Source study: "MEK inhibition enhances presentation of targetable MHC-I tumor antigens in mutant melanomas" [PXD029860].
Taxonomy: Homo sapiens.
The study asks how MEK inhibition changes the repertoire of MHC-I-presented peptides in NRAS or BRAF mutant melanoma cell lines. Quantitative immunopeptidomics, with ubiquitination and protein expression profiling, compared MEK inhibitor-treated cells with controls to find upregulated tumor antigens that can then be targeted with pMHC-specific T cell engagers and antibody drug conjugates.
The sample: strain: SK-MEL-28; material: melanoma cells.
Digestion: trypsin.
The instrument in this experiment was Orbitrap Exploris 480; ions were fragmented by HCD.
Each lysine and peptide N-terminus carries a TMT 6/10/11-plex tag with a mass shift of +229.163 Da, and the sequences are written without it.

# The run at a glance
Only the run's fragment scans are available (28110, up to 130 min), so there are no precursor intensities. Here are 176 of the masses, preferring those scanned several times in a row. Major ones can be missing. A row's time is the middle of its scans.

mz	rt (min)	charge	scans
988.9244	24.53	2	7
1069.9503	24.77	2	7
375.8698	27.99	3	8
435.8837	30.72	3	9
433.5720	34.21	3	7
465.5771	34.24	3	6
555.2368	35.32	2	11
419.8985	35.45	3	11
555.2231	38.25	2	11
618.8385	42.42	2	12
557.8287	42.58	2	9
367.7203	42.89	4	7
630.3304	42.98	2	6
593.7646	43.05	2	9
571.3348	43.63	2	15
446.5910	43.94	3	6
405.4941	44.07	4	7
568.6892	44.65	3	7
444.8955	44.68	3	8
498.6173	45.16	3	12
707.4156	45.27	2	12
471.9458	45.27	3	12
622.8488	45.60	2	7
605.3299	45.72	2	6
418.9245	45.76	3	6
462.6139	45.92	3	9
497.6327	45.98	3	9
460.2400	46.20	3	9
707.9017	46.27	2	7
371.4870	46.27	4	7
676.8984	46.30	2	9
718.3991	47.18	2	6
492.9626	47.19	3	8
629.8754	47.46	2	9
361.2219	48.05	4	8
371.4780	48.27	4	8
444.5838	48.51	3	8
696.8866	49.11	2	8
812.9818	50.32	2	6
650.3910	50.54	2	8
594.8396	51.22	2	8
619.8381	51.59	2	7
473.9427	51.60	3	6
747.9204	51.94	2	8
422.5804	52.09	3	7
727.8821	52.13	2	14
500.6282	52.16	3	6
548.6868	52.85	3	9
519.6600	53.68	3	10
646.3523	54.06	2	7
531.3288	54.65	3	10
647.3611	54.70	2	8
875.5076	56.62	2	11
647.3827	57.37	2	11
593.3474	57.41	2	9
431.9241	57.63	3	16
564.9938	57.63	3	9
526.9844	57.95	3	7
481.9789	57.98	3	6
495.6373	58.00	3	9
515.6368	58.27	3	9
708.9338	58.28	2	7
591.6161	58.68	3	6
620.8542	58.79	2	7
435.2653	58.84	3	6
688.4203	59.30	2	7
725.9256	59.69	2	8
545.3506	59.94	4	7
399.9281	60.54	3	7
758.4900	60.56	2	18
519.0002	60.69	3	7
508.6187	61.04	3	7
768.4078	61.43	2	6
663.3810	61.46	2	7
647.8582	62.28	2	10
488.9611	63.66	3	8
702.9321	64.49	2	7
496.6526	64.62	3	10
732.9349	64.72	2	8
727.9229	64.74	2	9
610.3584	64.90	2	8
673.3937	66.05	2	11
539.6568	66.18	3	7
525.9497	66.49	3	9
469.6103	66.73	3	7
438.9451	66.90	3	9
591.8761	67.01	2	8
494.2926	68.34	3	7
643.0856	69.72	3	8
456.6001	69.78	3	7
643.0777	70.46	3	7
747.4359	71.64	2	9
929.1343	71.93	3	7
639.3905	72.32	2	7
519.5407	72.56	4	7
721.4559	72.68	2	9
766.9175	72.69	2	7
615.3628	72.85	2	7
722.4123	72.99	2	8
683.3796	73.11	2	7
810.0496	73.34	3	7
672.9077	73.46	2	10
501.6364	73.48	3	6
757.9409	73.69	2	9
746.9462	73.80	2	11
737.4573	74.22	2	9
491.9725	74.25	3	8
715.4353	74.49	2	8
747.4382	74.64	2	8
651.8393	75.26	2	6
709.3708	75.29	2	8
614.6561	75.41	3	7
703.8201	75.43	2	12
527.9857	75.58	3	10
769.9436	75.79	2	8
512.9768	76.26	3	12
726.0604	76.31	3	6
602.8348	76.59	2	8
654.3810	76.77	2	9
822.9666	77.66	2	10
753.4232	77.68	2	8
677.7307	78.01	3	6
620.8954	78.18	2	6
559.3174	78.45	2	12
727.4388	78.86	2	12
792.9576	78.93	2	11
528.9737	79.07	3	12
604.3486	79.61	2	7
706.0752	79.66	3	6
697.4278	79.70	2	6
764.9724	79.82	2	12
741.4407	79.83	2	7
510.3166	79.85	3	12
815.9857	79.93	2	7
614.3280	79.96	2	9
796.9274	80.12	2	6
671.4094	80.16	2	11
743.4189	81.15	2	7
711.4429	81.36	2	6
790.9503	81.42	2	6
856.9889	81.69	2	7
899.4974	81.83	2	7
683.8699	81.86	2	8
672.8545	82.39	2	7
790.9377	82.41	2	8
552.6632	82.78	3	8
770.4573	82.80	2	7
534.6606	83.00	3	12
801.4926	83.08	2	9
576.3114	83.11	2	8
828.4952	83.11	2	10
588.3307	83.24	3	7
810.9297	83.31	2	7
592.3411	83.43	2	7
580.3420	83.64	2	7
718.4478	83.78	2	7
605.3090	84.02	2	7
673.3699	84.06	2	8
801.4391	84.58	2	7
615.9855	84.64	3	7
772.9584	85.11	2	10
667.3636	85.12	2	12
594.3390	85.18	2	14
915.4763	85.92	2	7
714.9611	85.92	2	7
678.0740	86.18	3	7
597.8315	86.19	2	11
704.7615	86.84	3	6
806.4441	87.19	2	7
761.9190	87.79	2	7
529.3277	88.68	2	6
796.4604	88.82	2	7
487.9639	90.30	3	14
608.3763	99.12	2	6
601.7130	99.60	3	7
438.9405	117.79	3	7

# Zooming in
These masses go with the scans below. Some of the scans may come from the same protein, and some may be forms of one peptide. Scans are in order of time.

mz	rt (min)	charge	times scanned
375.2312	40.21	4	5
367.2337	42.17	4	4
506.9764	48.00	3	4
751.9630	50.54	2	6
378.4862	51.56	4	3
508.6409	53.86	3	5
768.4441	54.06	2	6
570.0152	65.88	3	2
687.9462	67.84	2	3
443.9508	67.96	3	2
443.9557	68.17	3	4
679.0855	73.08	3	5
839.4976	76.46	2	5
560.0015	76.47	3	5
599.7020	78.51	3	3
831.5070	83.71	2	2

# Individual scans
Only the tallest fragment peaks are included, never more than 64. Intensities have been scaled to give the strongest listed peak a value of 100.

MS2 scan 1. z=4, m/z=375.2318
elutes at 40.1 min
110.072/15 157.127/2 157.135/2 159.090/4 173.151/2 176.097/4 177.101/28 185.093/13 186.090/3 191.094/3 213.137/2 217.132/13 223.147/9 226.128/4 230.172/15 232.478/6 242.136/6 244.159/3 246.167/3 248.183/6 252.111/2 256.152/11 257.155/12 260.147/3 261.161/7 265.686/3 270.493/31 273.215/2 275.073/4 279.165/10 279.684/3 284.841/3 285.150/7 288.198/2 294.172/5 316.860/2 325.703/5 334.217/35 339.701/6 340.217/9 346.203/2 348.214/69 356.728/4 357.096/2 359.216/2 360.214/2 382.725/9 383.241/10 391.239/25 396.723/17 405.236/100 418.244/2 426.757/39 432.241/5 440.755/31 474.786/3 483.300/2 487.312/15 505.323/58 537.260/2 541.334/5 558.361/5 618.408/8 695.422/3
Assignment: RTAHNAIEK
Conf.: 80%
Protein: Sterol regulatory element-binding protein 1 (SREBF1, P36956), if the peptide is right
Peak identities: 505.323 -> y2, 618.408 -> y3, 558.361 -> b3, 279.684 -> b3^2, 695.422 -> b4, 348.214 -> b4^2, 232.478 -> b4^3, 405.236 -> b5^2, 270.493 -> b5^3, 440.755 -> b6^2, 294.172 -> b6^3, 487.312 -> y2-H2O, 244.159 -> y2-H2O^2, 541.334 -> b3-NH3, 339.701 -> b4-NH3^2, 396.723 -> b5-NH3^2, 432.241 -> b6-NH3^2, 186.090 -> int(NA), 252.111 -> int(HN), 110.072 -> immonium H, 230.172 -> tag ion

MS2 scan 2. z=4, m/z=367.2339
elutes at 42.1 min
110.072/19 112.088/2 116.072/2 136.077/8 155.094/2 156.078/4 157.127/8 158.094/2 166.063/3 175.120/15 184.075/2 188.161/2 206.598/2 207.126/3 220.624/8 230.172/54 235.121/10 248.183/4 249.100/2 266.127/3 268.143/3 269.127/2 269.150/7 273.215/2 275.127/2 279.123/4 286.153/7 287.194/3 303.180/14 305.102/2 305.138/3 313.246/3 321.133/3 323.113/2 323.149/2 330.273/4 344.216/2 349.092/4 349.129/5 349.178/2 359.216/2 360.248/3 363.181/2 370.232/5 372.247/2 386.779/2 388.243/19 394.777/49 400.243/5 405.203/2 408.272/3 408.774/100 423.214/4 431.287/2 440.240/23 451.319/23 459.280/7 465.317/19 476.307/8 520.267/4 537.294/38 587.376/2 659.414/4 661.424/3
Assignment: GTAKLPHQR
Conf.: 99%
Protein: Inositol-tetrakisphosphate 1-kinase (ITPK1, Q13572)
Peak identities: 175.120 -> y1, 303.180 -> y2, 440.240 -> y3, 220.624 -> y3^2, 537.294 -> y4, 269.150 -> y4^2, 287.194 -> b1, 388.243 -> b2, 459.280 -> b3, 408.774 -> b4^2, 465.317 -> b5^2, 158.094 -> y1-NH3, 286.153 -> y2-NH3, 423.214 -> y3-NH3, 520.267 -> y4-NH3, 370.232 -> b2-H2O, 360.248 -> a2, 431.287 -> a3, 207.126 -> int(PH-CO), 235.121 -> int(PH), 266.127 -> int(HQ), 363.181 -> int(PHQ), 110.072 -> immonium H, 112.088 -> immonium R-NH3, 230.172 -> tag ion

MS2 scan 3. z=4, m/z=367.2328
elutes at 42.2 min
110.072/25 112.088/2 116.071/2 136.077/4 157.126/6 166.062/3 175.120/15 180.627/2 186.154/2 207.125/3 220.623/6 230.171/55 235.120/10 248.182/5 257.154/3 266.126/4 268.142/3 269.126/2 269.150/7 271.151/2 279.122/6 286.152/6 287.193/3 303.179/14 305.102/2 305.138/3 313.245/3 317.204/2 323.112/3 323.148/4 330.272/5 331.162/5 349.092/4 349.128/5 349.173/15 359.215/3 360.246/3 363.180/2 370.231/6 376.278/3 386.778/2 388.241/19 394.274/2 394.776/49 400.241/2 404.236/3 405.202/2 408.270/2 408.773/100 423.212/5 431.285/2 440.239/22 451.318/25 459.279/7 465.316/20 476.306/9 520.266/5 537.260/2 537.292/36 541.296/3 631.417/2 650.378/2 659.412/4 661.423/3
The same precursor as scan 2 and at about the same time. Recurring here: scan 2's b4^2, b5^2, y1, y2, y3, y3^2, y4 and y4^2.
Assignment: GTAKLPHQR
Conf.: 99%
Protein: Inositol-tetrakisphosphate 1-kinase (ITPK1, Q13572)
Peak identities: 175.120 -> y1, 303.179 -> y2, 440.239 -> y3, 220.623 -> y3^2, 537.292 -> y4, 269.150 -> y4^2, 650.378 -> y5, 287.193 -> b1, 388.241 -> b2, 459.279 -> b3, 408.773 -> b4^2, 465.316 -> b5^2, 286.152 -> y2-NH3, 423.212 -> y3-NH3, 520.266 -> y4-NH3, 370.231 -> b2-H2O, 360.246 -> a2, 431.285 -> a3, 207.125 -> int(PH-CO), 235.120 -> int(PH), 266.126 -> int(HQ), 363.180 -> int(PHQ), 110.072 -> immonium H, 112.088 -> immonium R-NH3, 230.171 -> tag ion

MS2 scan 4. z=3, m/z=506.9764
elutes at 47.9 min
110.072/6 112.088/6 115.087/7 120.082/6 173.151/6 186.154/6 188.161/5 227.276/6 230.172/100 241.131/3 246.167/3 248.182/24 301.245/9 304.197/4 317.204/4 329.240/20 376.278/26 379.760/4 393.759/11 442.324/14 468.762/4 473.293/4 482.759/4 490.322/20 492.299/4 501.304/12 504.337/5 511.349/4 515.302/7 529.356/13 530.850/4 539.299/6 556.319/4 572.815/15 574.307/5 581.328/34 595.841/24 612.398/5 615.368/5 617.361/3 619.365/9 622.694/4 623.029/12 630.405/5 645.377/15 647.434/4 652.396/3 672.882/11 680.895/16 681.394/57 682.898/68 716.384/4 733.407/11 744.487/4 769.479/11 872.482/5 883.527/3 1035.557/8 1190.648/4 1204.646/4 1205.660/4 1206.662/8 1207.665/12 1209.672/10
Assignment: VLSTRNENK
Conf.: 99%
Protein: Desmoglein-2 (DSG2, Q14126)
Peak identities: 376.278 -> y1, 490.322 -> y2, 619.365 -> y3, 733.407 -> y4, 539.299 -> y7^2, 595.841 -> y8^2, 329.240 -> b1, 442.324 -> b2, 529.356 -> b3, 630.405 -> b4, 393.759 -> b5^2, 515.302 -> b7^2, 473.293 -> y2-NH3, 716.384 -> y4-NH3, 872.482 -> y5-NH3, 511.349 -> b3-H2O, 612.398 -> b4-H2O, 769.479 -> b5-NH3, 883.527 -> b6-NH3, 301.245 -> a1, 501.304 -> parent-NH3^3, 112.088 -> immonium R-NH3, 230.172 -> tag ion

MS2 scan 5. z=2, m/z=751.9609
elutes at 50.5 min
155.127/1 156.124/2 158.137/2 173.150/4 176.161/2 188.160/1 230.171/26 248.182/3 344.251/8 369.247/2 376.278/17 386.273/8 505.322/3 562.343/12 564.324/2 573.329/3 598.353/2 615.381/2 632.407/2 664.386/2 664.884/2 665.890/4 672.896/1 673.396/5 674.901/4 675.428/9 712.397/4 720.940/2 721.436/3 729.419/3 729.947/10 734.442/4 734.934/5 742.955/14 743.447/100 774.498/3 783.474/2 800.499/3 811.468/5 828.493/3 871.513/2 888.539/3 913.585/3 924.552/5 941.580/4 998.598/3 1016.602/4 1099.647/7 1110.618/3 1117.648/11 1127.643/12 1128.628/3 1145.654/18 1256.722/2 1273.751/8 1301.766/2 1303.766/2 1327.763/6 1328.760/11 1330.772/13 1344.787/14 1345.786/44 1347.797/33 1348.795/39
Assignment: RTQNVLGEK
Conf.: 99%
Protein: Small ribosomal subunit protein uS3 (RPS3, P23396)
Peak identities: 376.278 -> y1, 505.322 -> y2, 562.343 -> y3, 675.428 -> y4, 774.498 -> y5, 888.539 -> y6, 1016.602 -> y7, 1117.648 -> y8, 386.273 -> b1, 615.381 -> b3, 729.419 -> b4, 828.493 -> b5, 941.580 -> b6, 998.598 -> b7, 1127.643 -> b8, 564.324 -> b8^2, 871.513 -> y6-NH3, 598.353 -> b3-NH3, 712.397 -> b4-NH3, 811.468 -> b5-NH3, 924.552 -> b6-NH3, 1110.618 -> b8-NH3, 800.499 -> a5, 913.585 -> a6, 1099.647 -> a8, 742.955 -> parent-H2O^2, 743.447 -> parent-NH3^2, 230.171 -> tag ion

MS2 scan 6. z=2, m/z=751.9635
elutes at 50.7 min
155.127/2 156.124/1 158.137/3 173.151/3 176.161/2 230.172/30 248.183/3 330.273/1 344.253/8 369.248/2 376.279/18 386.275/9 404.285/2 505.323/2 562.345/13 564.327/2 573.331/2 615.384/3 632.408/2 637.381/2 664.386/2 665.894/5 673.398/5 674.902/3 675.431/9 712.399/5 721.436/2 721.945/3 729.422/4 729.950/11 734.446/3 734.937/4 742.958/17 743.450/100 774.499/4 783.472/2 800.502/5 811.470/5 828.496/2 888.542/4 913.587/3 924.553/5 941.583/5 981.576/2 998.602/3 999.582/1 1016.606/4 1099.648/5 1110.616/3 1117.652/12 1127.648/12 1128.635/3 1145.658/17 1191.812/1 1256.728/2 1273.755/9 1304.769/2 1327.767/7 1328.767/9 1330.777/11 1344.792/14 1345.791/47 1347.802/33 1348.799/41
The same precursor as scan 5 and at about the same time. Shared peaks include scan 5's y1, y2, y3, y4, y5, y6, y7 and y8.
Assignment: RTQNVLGEK
Conf.: 99%
Protein: Small ribosomal subunit protein uS3 (RPS3, P23396)
Peak identities: 376.279 -> y1, 505.323 -> y2, 562.345 -> y3, 675.431 -> y4, 774.499 -> y5, 888.542 -> y6, 1016.606 -> y7, 1117.652 -> y8, 386.275 -> b1, 615.384 -> b3, 729.422 -> b4, 828.496 -> b5, 941.583 -> b6, 998.602 -> b7, 1127.648 -> b8, 564.327 -> b8^2, 999.582 -> y7-NH3, 1099.648 -> y8-H2O, 712.399 -> b4-NH3, 811.470 -> b5-NH3, 924.553 -> b6-NH3, 981.576 -> b7-NH3, 1110.616 -> b8-NH3, 800.502 -> a5, 913.587 -> a6, 742.958 -> parent-H2O^2, 743.450 -> parent-NH3^2, 230.172 -> tag ion

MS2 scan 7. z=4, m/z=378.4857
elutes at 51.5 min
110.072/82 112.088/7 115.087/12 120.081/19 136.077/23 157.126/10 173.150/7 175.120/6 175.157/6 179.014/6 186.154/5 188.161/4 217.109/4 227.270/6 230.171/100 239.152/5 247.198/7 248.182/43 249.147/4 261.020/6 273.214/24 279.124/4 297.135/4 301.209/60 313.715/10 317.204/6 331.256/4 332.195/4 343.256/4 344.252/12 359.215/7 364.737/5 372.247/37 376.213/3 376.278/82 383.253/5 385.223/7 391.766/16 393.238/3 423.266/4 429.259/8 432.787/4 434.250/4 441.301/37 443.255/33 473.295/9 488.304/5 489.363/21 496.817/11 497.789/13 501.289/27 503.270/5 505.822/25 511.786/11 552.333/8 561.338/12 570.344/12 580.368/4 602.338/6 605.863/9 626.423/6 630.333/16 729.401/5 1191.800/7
Assignment: AAEEVRHLK
Conf.: 99%
Protein: Acyl-CoA-binding protein (DBI, P07108)
Peak identities: 376.278 -> y1, 489.363 -> y2, 626.423 -> y3, 313.715 -> y3^2, 391.766 -> y4^2, 441.301 -> y5^2, 505.822 -> y6^2, 570.344 -> y7^2, 605.863 -> y8^2, 301.209 -> b1, 372.247 -> b2, 501.289 -> b3, 630.333 -> b4, 729.401 -> b5, 443.255 -> b6^2, 511.786 -> b7^2, 383.253 -> y4-NH3^2, 432.787 -> y5-NH3^2, 496.817 -> y6-H2O^2, 561.338 -> y7-H2O^2, 434.250 -> b6-H2O^2, 503.270 -> b7-NH3^2, 273.214 -> a1, 344.252 -> a2, 473.295 -> a3, 602.338 -> a4, 385.223 -> int(EVR), 393.238 -> int(VRH), 110.072 -> immonium H, 112.088 -> immonium R-NH3, 230.171 -> tag ion

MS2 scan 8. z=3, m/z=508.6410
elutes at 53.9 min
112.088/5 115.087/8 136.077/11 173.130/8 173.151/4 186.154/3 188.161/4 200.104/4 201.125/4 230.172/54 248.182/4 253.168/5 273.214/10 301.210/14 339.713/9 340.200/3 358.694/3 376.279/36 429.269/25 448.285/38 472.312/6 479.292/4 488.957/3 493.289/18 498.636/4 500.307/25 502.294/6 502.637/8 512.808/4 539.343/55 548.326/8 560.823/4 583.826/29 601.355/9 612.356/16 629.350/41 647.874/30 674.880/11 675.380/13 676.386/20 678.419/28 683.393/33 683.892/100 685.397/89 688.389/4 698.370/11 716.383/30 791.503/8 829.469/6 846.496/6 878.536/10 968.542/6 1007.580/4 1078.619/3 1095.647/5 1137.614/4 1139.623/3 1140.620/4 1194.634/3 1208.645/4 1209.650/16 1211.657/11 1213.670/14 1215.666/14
Assignment: AQAESLRYK
Conf.: 99%
Protein: Small ribosomal subunit protein uS3 (RPS3, P23396)
Peak identities: 376.279 -> y1, 539.343 -> y2, 448.285 -> y5^2, 512.808 -> y6^2, 1095.647 -> y7, 548.326 -> y7^2, 612.356 -> y8^2, 301.210 -> b1, 429.269 -> b2, 500.307 -> b3, 629.350 -> b4, 716.383 -> b5, 829.469 -> b6, 493.289 -> b7^2, 678.419 -> y3-NH3, 339.713 -> y3-NH3^2, 791.503 -> y4-NH3, 878.536 -> y5-NH3, 1007.580 -> y6-NH3, 1078.619 -> y7-NH3, 698.370 -> b5-H2O, 968.542 -> b7-NH3, 273.214 -> a1, 472.312 -> a3, 601.355 -> a4, 688.389 -> a5, 502.637 -> parent-H2O^3, 173.130 -> int(SL-CO), 200.104 -> int(QA), 201.125 -> int(SL), 112.088 -> immonium R-NH3, 136.077 -> immonium Y, 230.172 -> tag ion

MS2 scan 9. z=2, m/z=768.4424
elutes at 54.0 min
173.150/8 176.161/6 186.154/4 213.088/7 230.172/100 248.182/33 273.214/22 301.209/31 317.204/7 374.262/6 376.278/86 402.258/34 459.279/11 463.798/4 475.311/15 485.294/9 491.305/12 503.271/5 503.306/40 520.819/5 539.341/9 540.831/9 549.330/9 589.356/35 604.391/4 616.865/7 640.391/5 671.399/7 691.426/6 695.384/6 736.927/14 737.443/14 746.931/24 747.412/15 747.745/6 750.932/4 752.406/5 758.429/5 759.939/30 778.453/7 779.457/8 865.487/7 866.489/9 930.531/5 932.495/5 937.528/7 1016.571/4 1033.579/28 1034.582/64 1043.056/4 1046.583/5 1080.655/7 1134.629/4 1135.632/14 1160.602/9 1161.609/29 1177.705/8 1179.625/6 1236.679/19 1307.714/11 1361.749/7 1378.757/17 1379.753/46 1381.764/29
Assignment: ATTPASSSIDK
Conf.: 99%
Protein: Sterol regulatory element-binding protein 1 (SREBF1, P36956)
Peak identities: 376.278 -> y1, 491.305 -> y2, 604.391 -> y3, 691.426 -> y4, 778.453 -> y5, 865.487 -> y6, 1033.579 -> y8, 1134.629 -> y9, 301.209 -> b1, 402.258 -> b2, 503.306 -> b3, 671.399 -> b5, 758.429 -> b6, 932.495 -> b8, 1160.602 -> b10, 485.294 -> b3-H2O, 273.214 -> a1, 374.262 -> a2, 475.311 -> a3, 230.172 -> tag ion

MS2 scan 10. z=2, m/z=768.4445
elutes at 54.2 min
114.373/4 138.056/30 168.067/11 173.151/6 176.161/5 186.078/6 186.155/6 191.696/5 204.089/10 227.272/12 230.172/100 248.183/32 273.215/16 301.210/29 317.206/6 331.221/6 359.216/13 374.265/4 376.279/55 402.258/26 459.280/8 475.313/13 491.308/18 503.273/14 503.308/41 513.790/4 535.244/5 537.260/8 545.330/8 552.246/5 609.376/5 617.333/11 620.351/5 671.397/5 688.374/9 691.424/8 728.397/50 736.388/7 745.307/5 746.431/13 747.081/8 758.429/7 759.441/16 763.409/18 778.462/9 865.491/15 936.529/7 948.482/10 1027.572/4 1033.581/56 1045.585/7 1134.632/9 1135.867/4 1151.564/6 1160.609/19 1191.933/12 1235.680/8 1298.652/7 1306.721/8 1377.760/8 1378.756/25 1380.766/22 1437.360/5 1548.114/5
Same precursor as scan 9 and at about the same time. The peaks in common include that scan's b10, y1, y2, y4, y5, y6, y8 and y9.
Assignment: ATTPASSSIDK
Conf.: 99%
Protein: Sterol regulatory element-binding protein 1 (SREBF1, P36956)
Peak identities: 376.279 -> y1, 491.308 -> y2, 691.424 -> y4, 778.462 -> y5, 865.491 -> y6, 936.529 -> y7, 1033.581 -> y8, 1134.632 -> y9, 1235.680 -> y10, 301.210 -> b1, 402.258 -> b2, 503.308 -> b3, 671.397 -> b5, 758.429 -> b6, 1045.585 -> b9, 1160.609 -> b10, 1027.572 -> b9-H2O, 273.215 -> a1, 374.265 -> a2, 475.313 -> a3, 759.441 -> parent-H2O^2, 230.172 -> tag ion

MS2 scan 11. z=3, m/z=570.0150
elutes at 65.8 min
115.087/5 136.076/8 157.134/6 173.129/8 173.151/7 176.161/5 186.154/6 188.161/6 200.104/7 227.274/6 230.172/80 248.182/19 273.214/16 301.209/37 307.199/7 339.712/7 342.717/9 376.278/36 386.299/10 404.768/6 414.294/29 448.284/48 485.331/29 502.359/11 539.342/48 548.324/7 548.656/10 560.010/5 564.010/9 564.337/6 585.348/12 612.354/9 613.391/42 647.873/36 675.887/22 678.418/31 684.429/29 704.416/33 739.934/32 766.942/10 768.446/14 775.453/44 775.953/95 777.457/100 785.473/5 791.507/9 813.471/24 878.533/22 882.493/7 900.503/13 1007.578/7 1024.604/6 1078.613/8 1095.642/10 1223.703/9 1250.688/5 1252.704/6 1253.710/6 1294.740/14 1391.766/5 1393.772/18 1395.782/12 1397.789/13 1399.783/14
Relative to scan 8, the neutral mass is about 184.12 Da heavier. Shared peaks include scan 8's b1, y1, y2, y5^2, y7, y7^2 and y8^2. Moved by the same mass, divided by the ion's charge: that scan's b2 to 613.391 (b4 here), b3 to 684.429 (b5 here), b4 to 813.471 (b6 here), b5 to 900.503 (b7 here), b7^2 to 585.348 (b9^2 here).
Assignment: AIAQAESLRYK
Conf.: 99%
Protein: Small ribosomal subunit protein uS3 (RPS3, P23396)
Peak identities: 376.278 -> y1, 539.342 -> y2, 404.768 -> y4^2, 448.284 -> y5^2, 1024.604 -> y6, 1095.642 -> y7, 548.324 -> y7^2, 1223.703 -> y8, 612.354 -> y8^2, 1294.740 -> y9, 647.873 -> y9^2, 704.416 -> y10^2, 301.209 -> b1, 414.294 -> b2, 485.331 -> b3, 613.391 -> b4, 684.429 -> b5, 813.471 -> b6, 900.503 -> b7, 585.348 -> b9^2, 678.418 -> y3-NH3, 339.712 -> y3-NH3^2, 791.507 -> y4-NH3, 878.533 -> y5-NH3, 1007.578 -> y6-NH3, 1078.613 -> y7-NH3, 882.493 -> b7-H2O, 273.214 -> a1, 386.299 -> a2, 785.473 -> a6, 564.010 -> parent-H2O^3, 564.337 -> parent-NH3^3, 200.104 -> int(AQ), 136.076 -> immonium Y, 230.172 -> tag ion

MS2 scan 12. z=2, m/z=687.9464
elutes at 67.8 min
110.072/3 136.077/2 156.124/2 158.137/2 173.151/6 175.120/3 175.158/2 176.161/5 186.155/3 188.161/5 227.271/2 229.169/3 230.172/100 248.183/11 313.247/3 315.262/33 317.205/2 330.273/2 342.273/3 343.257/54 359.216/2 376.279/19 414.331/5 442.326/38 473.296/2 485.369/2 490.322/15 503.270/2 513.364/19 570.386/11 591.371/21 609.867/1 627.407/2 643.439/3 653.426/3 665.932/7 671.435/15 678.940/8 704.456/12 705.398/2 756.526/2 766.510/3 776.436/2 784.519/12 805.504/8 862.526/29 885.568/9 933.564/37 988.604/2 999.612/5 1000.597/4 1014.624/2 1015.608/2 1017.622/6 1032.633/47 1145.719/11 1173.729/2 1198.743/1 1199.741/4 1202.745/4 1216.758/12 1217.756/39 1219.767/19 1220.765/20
Assignment: IVAGTLTNK
Conf.: 99%
Protein: NADH dehydrogenase [ubiquinone] iron-sulfur protein 7, mitochondrial (NDUFS7, O75251)
Peak identities: 376.279 -> y1, 490.322 -> y2, 591.371 -> y3, 704.456 -> y4, 805.504 -> y5, 862.526 -> y6, 933.564 -> y7, 1032.633 -> y8, 343.257 -> b1, 442.326 -> b2, 513.364 -> b3, 570.386 -> b4, 671.435 -> b5, 784.519 -> b6, 885.568 -> b7, 999.612 -> b8, 473.296 -> y2-NH3, 1014.624 -> y8-H2O, 1015.608 -> y8-NH3, 653.426 -> b5-H2O, 766.510 -> b6-H2O, 315.262 -> a1, 414.331 -> a2, 485.369 -> a3, 643.439 -> a5, 756.526 -> a6, 678.940 -> parent-H2O^2, 230.172 -> tag ion

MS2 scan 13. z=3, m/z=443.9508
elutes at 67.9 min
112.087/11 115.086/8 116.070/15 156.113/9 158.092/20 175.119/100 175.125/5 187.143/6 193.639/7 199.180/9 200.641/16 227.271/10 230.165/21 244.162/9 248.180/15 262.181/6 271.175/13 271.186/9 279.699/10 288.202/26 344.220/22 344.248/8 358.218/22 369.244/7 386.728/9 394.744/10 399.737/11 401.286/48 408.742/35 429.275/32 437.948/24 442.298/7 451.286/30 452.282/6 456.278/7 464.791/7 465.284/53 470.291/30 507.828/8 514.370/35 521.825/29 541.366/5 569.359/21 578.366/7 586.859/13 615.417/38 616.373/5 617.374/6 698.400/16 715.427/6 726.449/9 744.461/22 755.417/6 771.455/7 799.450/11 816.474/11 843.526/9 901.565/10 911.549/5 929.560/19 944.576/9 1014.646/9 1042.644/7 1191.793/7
Assignment: RTVETLLLR
Conf.: 99%
Protein: Complex I assembly factor ACAD9, mitochondrial (ACAD9, Q9H845)
Peak identities: 175.119 -> y1, 288.202 -> y2, 401.286 -> y3, 514.370 -> y4, 615.417 -> y5, 744.461 -> y6, 843.526 -> y7, 944.576 -> y8, 193.639 -> b1^2, 244.162 -> b2^2, 715.427 -> b4, 358.218 -> b4^2, 816.474 -> b5, 408.742 -> b5^2, 929.560 -> b6, 465.284 -> b6^2, 1042.644 -> b7, 521.825 -> b7^2, 578.366 -> b8^2, 158.092 -> y1-NH3, 271.175 -> y2-NH3, 726.449 -> y6-H2O, 470.291 -> b2-NH3, 569.359 -> b3-NH3, 698.400 -> b4-NH3, 799.450 -> b5-NH3, 399.737 -> b5-H2O^2, 911.549 -> b6-H2O, 456.278 -> b6-H2O^2, 901.565 -> a6, 1014.646 -> a7, 437.948 -> parent-H2O^3, 112.087 -> immonium R-NH3

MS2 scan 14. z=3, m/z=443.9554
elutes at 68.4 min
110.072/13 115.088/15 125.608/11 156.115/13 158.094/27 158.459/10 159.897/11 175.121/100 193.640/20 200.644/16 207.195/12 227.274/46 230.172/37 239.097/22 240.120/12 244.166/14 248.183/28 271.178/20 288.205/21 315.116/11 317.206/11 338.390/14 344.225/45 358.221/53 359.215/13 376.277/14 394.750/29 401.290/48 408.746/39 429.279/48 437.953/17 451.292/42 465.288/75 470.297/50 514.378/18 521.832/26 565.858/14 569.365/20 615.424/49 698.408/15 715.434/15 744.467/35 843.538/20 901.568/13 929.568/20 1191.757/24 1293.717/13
Same precursor as scan 13 and at about the same time. Shared peaks include that scan's b7^2, y1, y2, y3, y4, y5, y6 and y7.
Assignment: RTVETLLLR
Conf.: 99%
Protein: Complex I assembly factor ACAD9, mitochondrial (ACAD9, Q9H845)
Peak identities: 175.121 -> y1, 288.205 -> y2, 401.290 -> y3, 514.378 -> y4, 615.424 -> y5, 744.467 -> y6, 843.538 -> y7, 193.640 -> b1^2, 244.166 -> b2^2, 715.434 -> b4, 358.221 -> b4^2, 408.746 -> b5^2, 929.568 -> b6, 465.288 -> b6^2, 521.832 -> b7^2, 158.094 -> y1-NH3, 271.178 -> y2-NH3, 470.297 -> b2-NH3, 569.365 -> b3-NH3, 698.408 -> b4-NH3, 901.568 -> a6, 437.953 -> parent-H2O^3, 230.172 -> tag ion

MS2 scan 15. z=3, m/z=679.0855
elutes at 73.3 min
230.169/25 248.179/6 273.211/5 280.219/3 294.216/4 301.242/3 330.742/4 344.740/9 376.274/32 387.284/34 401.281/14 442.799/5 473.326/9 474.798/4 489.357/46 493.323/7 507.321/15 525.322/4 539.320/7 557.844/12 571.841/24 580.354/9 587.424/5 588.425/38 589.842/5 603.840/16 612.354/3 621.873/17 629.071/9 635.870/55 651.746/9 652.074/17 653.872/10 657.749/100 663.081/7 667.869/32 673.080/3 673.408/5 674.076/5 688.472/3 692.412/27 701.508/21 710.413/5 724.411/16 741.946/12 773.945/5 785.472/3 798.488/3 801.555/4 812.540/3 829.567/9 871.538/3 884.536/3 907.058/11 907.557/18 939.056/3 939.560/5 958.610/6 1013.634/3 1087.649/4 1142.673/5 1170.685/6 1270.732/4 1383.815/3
Assignment: KTIM[Oxidation]EEQLVLK
Conf.: 99%
Protein: Complex I assembly factor ACAD9, mitochondrial (ACAD9, Q9H845)
Peak identities: 376.274 -> y1, 489.357 -> y2, 588.425 -> y3, 701.508 -> y4, 829.567 -> y5, 958.610 -> y6, 1087.649 -> y7, 587.424 -> b1, 294.216 -> b1^2, 688.472 -> b2, 344.740 -> b2^2, 801.555 -> b3, 401.281 -> b3^2, 474.798 -> b4^2, 539.320 -> b5^2, 603.840 -> b6^2, 667.869 -> b7^2, 724.411 -> b8^2, 773.945 -> b9^2, 812.540 -> y5-NH3, 1170.685 -> y8-CH4SO, 1013.634 -> b5-CH4SO, 1142.673 -> b6-CH4SO, 1270.732 -> b7-CH4SO, 1383.815 -> b8-CH4SO, 657.749 -> parent-CH4SO^3, 673.080 -> parent-H2O^3, 673.408 -> parent-NH3^3, 230.169 -> tag ion

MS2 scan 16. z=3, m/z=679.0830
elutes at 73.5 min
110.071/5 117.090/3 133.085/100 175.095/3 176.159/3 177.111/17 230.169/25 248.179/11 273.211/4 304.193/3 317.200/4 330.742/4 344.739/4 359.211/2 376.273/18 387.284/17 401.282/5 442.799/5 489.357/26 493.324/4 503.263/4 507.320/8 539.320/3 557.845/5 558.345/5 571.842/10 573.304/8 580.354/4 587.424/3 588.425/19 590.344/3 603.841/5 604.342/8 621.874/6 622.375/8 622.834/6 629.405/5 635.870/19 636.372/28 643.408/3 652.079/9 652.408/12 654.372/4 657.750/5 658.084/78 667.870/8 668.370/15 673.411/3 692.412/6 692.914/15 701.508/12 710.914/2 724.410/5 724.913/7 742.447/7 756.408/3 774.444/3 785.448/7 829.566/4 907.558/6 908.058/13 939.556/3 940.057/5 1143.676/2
Same precursor as scan 15 and at about the same time. Shared peaks include scan 15's b6^2, b7^2, b8^2, y1, y2, y3, y4 and y5.
Assignment: KTIM[Oxidation]EEQLVLK
Conf.: 99%
Protein: Complex I assembly factor ACAD9, mitochondrial (ACAD9, Q9H845)
Peak identities: 376.273 -> y1, 489.357 -> y2, 588.425 -> y3, 701.508 -> y4, 829.566 -> y5, 724.913 -> y10^2, 587.424 -> b1, 344.739 -> b2^2, 401.282 -> b3^2, 539.320 -> b5^2, 603.841 -> b6^2, 667.870 -> b7^2, 724.410 -> b8^2, 692.914 -> y10-CH4SO^2, 657.750 -> parent-CH4SO^3, 673.411 -> parent-NH3^3, 230.169 -> tag ion

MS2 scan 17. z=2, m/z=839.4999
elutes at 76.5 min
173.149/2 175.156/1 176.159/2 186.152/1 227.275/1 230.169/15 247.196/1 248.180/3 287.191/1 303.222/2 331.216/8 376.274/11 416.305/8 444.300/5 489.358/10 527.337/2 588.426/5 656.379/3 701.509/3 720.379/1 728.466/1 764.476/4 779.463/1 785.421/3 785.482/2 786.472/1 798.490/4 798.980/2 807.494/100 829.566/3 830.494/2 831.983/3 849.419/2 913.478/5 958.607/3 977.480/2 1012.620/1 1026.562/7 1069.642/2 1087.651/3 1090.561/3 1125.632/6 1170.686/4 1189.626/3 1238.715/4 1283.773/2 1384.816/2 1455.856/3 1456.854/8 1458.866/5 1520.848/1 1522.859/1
Against scan 16, this peptide measures about 357.24 Da lighter. Shared peaks include that scan's y1, y2, y3, y4 and y5.
Assignment: TIM[Oxidation]EEQLVLK
Conf.: 99%
Protein: Complex I assembly factor ACAD9, mitochondrial (ACAD9, Q9H845)
Peak identities: 376.274 -> y1, 489.358 -> y2, 588.426 -> y3, 701.509 -> y4, 829.566 -> y5, 958.607 -> y6, 1087.651 -> y7, 331.216 -> b1, 444.300 -> b2, 720.379 -> b4, 849.419 -> b5, 977.480 -> b6, 1090.561 -> b7, 1189.626 -> b8, 1069.642 -> y7-H2O, 1170.686 -> y8-CH4SO, 1283.773 -> y9-CH4SO, 527.337 -> b3-CH4SO, 656.379 -> b4-CH4SO, 785.421 -> b5-CH4SO, 913.478 -> b6-CH4SO, 1026.562 -> b7-CH4SO, 1125.632 -> b8-CH4SO, 1238.715 -> b9-CH4SO, 303.222 -> a1, 416.305 -> a2, 807.494 -> parent-CH4SO^2, 830.494 -> parent-H2O^2, 230.169 -> tag ion

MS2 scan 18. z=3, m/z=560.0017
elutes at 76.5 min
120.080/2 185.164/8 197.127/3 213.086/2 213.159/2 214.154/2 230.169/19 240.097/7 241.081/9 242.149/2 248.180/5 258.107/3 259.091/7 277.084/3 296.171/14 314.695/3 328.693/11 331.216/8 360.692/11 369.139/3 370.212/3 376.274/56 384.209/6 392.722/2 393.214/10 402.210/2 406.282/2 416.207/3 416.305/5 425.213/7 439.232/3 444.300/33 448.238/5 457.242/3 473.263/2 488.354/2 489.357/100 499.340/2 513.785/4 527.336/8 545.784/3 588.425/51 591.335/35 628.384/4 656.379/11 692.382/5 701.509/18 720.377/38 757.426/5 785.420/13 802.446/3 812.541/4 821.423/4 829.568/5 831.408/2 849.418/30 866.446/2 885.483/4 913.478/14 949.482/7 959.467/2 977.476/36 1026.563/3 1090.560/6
Same neutral mass as scan 17, in a different charge state and at about the same time. The peaks in common include that scan's b5, b6, b7, y1, y2, y3, y4 and y5.
Assignment: TIM[Oxidation]EEQLVLK
Conf.: 99%
Protein: Complex I assembly factor ACAD9, mitochondrial (ACAD9, Q9H845)
Peak identities: 376.274 -> y1, 489.357 -> y2, 588.425 -> y3, 701.509 -> y4, 829.568 -> y5, 331.216 -> b1, 444.300 -> b2, 591.335 -> b3, 720.377 -> b4, 849.418 -> b5, 977.476 -> b6, 1090.560 -> b7, 812.541 -> y5-NH3, 527.336 -> b3-CH4SO, 656.379 -> b4-CH4SO, 785.420 -> b5-CH4SO, 831.408 -> b5-H2O, 913.478 -> b6-CH4SO, 959.467 -> b6-H2O, 1026.563 -> b7-CH4SO, 416.305 -> a2, 692.382 -> a4, 821.423 -> a5, 949.482 -> a6, 185.164 -> int(LV-CO), 213.159 -> int(LV), 214.154 -> int(QL-CO), 240.097 -> int(EQ-H2O), 241.081 -> int(EE-H2O), 242.149 -> int(QL), 258.107 -> int(EQ), 259.091 -> int(EE), 277.084 -> int(M[Oxidation]E), 230.169 -> tag ion

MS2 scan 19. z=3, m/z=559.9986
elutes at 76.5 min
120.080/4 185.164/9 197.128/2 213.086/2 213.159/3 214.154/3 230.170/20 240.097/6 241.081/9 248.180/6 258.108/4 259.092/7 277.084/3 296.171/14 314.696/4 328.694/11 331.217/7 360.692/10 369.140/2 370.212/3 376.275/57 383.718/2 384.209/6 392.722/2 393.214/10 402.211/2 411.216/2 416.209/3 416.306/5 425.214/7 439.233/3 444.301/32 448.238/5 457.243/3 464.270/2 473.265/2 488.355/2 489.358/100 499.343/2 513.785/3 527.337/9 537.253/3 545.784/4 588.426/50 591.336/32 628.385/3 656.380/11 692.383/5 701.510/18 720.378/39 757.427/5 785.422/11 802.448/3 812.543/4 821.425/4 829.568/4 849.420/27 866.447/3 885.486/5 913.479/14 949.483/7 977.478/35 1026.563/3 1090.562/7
Same precursor as scan 18 and at about the same time. The peaks in common include that scan's b5, b6, b7, y1, y2, y3, y4 and y5.
Assignment: TIM[Oxidation]EEQLVLK
Conf.: 99%
Protein: Complex I assembly factor ACAD9, mitochondrial (ACAD9, Q9H845)
Peak identities: 376.275 -> y1, 489.358 -> y2, 588.426 -> y3, 701.510 -> y4, 829.568 -> y5, 331.217 -> b1, 444.301 -> b2, 591.336 -> b3, 720.378 -> b4, 849.420 -> b5, 977.478 -> b6, 1090.562 -> b7, 812.543 -> y5-NH3, 527.337 -> b3-CH4SO, 656.380 -> b4-CH4SO, 785.422 -> b5-CH4SO, 913.479 -> b6-CH4SO, 1026.563 -> b7-CH4SO, 416.306 -> a2, 692.383 -> a4, 821.425 -> a5, 949.483 -> a6, 185.164 -> int(LV-CO), 213.159 -> int(LV), 240.097 -> int(EQ-H2O), 241.081 -> int(EE-H2O), 258.108 -> int(EQ), 259.092 -> int(EE), 277.084 -> int(M[Oxidation]E), 230.170 -> tag ion

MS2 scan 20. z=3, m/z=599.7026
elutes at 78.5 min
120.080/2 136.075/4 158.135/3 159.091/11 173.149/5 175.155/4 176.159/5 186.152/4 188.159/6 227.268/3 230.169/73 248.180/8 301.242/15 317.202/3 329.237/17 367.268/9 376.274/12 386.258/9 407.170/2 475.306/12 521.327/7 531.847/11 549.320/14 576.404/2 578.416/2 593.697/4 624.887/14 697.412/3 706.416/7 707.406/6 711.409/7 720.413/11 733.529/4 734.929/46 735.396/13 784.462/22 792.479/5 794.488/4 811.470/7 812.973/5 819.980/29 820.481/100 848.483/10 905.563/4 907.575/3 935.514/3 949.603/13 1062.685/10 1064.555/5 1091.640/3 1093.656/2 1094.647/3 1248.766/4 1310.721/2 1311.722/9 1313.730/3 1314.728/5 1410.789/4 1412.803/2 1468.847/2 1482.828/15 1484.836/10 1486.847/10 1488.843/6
Assignment: VGYWLSEKK
Conf.: 99%
Protein: Inositol-tetrakisphosphate 1-kinase (ITPK1, Q13572)
Peak identities: 376.274 -> y1, 733.529 -> y2, 367.268 -> y2^2, 949.603 -> y4, 475.306 -> y4^2, 1062.685 -> y5, 531.847 -> y5^2, 1248.766 -> y6, 624.887 -> y6^2, 706.416 -> y7^2, 1468.847 -> y8, 734.929 -> y8^2, 329.237 -> b1, 386.258 -> b2, 549.320 -> b3, 735.396 -> b4, 848.483 -> b5, 935.514 -> b6, 1064.555 -> b7, 711.409 -> b8^2, 697.412 -> y7-H2O^2, 301.242 -> a1, 521.327 -> a3, 707.406 -> a4, 593.697 -> parent-H2O^3, 407.170 -> int(GYW), 136.075 -> immonium Y, 159.091 -> immonium W, 230.169 -> tag ion

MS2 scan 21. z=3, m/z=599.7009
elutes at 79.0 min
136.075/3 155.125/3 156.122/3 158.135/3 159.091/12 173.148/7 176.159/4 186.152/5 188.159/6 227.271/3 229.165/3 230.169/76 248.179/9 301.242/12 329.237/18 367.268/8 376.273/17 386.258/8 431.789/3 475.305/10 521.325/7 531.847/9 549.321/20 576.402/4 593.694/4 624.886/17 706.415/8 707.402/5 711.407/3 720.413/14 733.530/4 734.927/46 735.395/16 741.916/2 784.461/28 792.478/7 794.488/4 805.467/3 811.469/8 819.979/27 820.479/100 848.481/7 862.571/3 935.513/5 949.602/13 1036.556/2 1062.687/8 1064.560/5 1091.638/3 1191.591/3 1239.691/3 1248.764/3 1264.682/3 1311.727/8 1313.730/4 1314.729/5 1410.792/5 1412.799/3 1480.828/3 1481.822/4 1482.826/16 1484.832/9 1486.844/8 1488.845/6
The same precursor as scan 20 and at about the same time. Recurring here: that scan's y4, y4^2, y5, y5^2, y6, y6^2, y7^2 and y8^2.
Assignment: VGYWLSEKK
Conf.: 99%
Protein: Inositol-tetrakisphosphate 1-kinase (ITPK1, Q13572)
Peak identities: 376.273 -> y1, 733.530 -> y2, 367.268 -> y2^2, 862.571 -> y3, 431.789 -> y3^2, 949.602 -> y4, 475.305 -> y4^2, 1062.687 -> y5, 531.847 -> y5^2, 1248.764 -> y6, 624.886 -> y6^2, 706.415 -> y7^2, 734.927 -> y8^2, 329.237 -> b1, 386.258 -> b2, 549.321 -> b3, 735.395 -> b4, 848.481 -> b5, 935.513 -> b6, 1064.560 -> b7, 711.407 -> b8^2, 301.242 -> a1, 521.325 -> a3, 707.402 -> a4, 1036.556 -> a7, 593.694 -> parent-H2O^3, 136.075 -> immonium Y, 159.091 -> immonium W, 230.169 -> tag ion

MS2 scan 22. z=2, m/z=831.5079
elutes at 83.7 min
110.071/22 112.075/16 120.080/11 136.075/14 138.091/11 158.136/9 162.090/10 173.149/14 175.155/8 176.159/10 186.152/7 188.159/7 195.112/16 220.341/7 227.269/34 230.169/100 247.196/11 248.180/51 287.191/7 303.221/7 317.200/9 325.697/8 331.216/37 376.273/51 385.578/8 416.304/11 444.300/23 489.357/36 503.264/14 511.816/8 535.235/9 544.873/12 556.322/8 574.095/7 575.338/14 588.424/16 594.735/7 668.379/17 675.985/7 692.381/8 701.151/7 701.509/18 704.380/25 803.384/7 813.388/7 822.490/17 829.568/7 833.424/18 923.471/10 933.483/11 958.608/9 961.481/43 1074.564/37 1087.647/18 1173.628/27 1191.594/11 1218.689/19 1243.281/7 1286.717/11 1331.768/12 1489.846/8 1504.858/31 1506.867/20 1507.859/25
Against scan 19, the neutral mass is about 15.97 Da lighter. The peaks in common include scan 19's b1, b2, y1, y2, y3, y4 and y5.
Assignment: TIMEEQLVLK
Conf.: 99%
Protein: Complex I assembly factor ACAD9, mitochondrial (ACAD9, Q9H845)
Peak identities: 376.273 -> y1, 489.357 -> y2, 588.424 -> y3, 701.509 -> y4, 829.568 -> y5, 958.608 -> y6, 1087.647 -> y7, 1218.689 -> y8, 1331.768 -> y9, 331.216 -> b1, 444.300 -> b2, 575.338 -> b3, 704.380 -> b4, 833.424 -> b5, 961.481 -> b6, 1074.564 -> b7, 1173.628 -> b8, 1286.717 -> b9, 303.221 -> a1, 416.304 -> a2, 933.483 -> a6, 822.490 -> parent-H2O^2, 230.169 -> tag ion

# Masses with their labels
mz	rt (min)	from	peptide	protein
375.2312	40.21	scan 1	RTAHNAIEK (uncertain)	SREBF1, if the peptide is right
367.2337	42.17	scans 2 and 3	GTAKLPHQR	ITPK1
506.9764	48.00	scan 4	VLSTRNENK	DSG2
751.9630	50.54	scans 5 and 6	RTQNVLGEK	RPS3
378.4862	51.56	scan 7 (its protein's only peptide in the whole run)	AAEEVRHLK	DBI (rests on one peptide)
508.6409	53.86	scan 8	AQAESLRYK	RPS3
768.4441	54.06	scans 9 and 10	ATTPASSSIDK	SREBF1
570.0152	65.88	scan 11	AIAQAESLRYK	RPS3
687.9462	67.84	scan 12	IVAGTLTNK	NDUFS7
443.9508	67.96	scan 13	RTVETLLLR	ACAD9
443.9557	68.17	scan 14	RTVETLLLR	ACAD9
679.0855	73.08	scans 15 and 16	KTIM[Oxidation]EEQLVLK	ACAD9
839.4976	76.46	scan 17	TIM[Oxidation]EEQLVLK	ACAD9
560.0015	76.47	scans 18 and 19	TIM[Oxidation]EEQLVLK	ACAD9
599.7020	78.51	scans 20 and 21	VGYWLSEKK	ITPK1
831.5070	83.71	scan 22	TIMEEQLVLK	ACAD9

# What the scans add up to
- Scans 2, 3, 20 and 21: 2 peptides of Inositol-tetrakisphosphate 1-kinase (ITPK1, Q13572). These scans cover residues 10-18 and 380-388 of its 414 residues.
- Scans 5, 6, 8 and 11: 3 peptides of Small ribosomal subunit protein uS3 (RPS3, P23396). These scans cover residues 54-62 and 98-108 of its 243 residues.
- Scans 13, 14, 15, 16, 17, 18, 19 and 22: 3 peptides of Complex I assembly factor ACAD9, mitochondrial (ACAD9, Q9H845). These scans cover residues 510-518 and 521-531 of its 621 residues.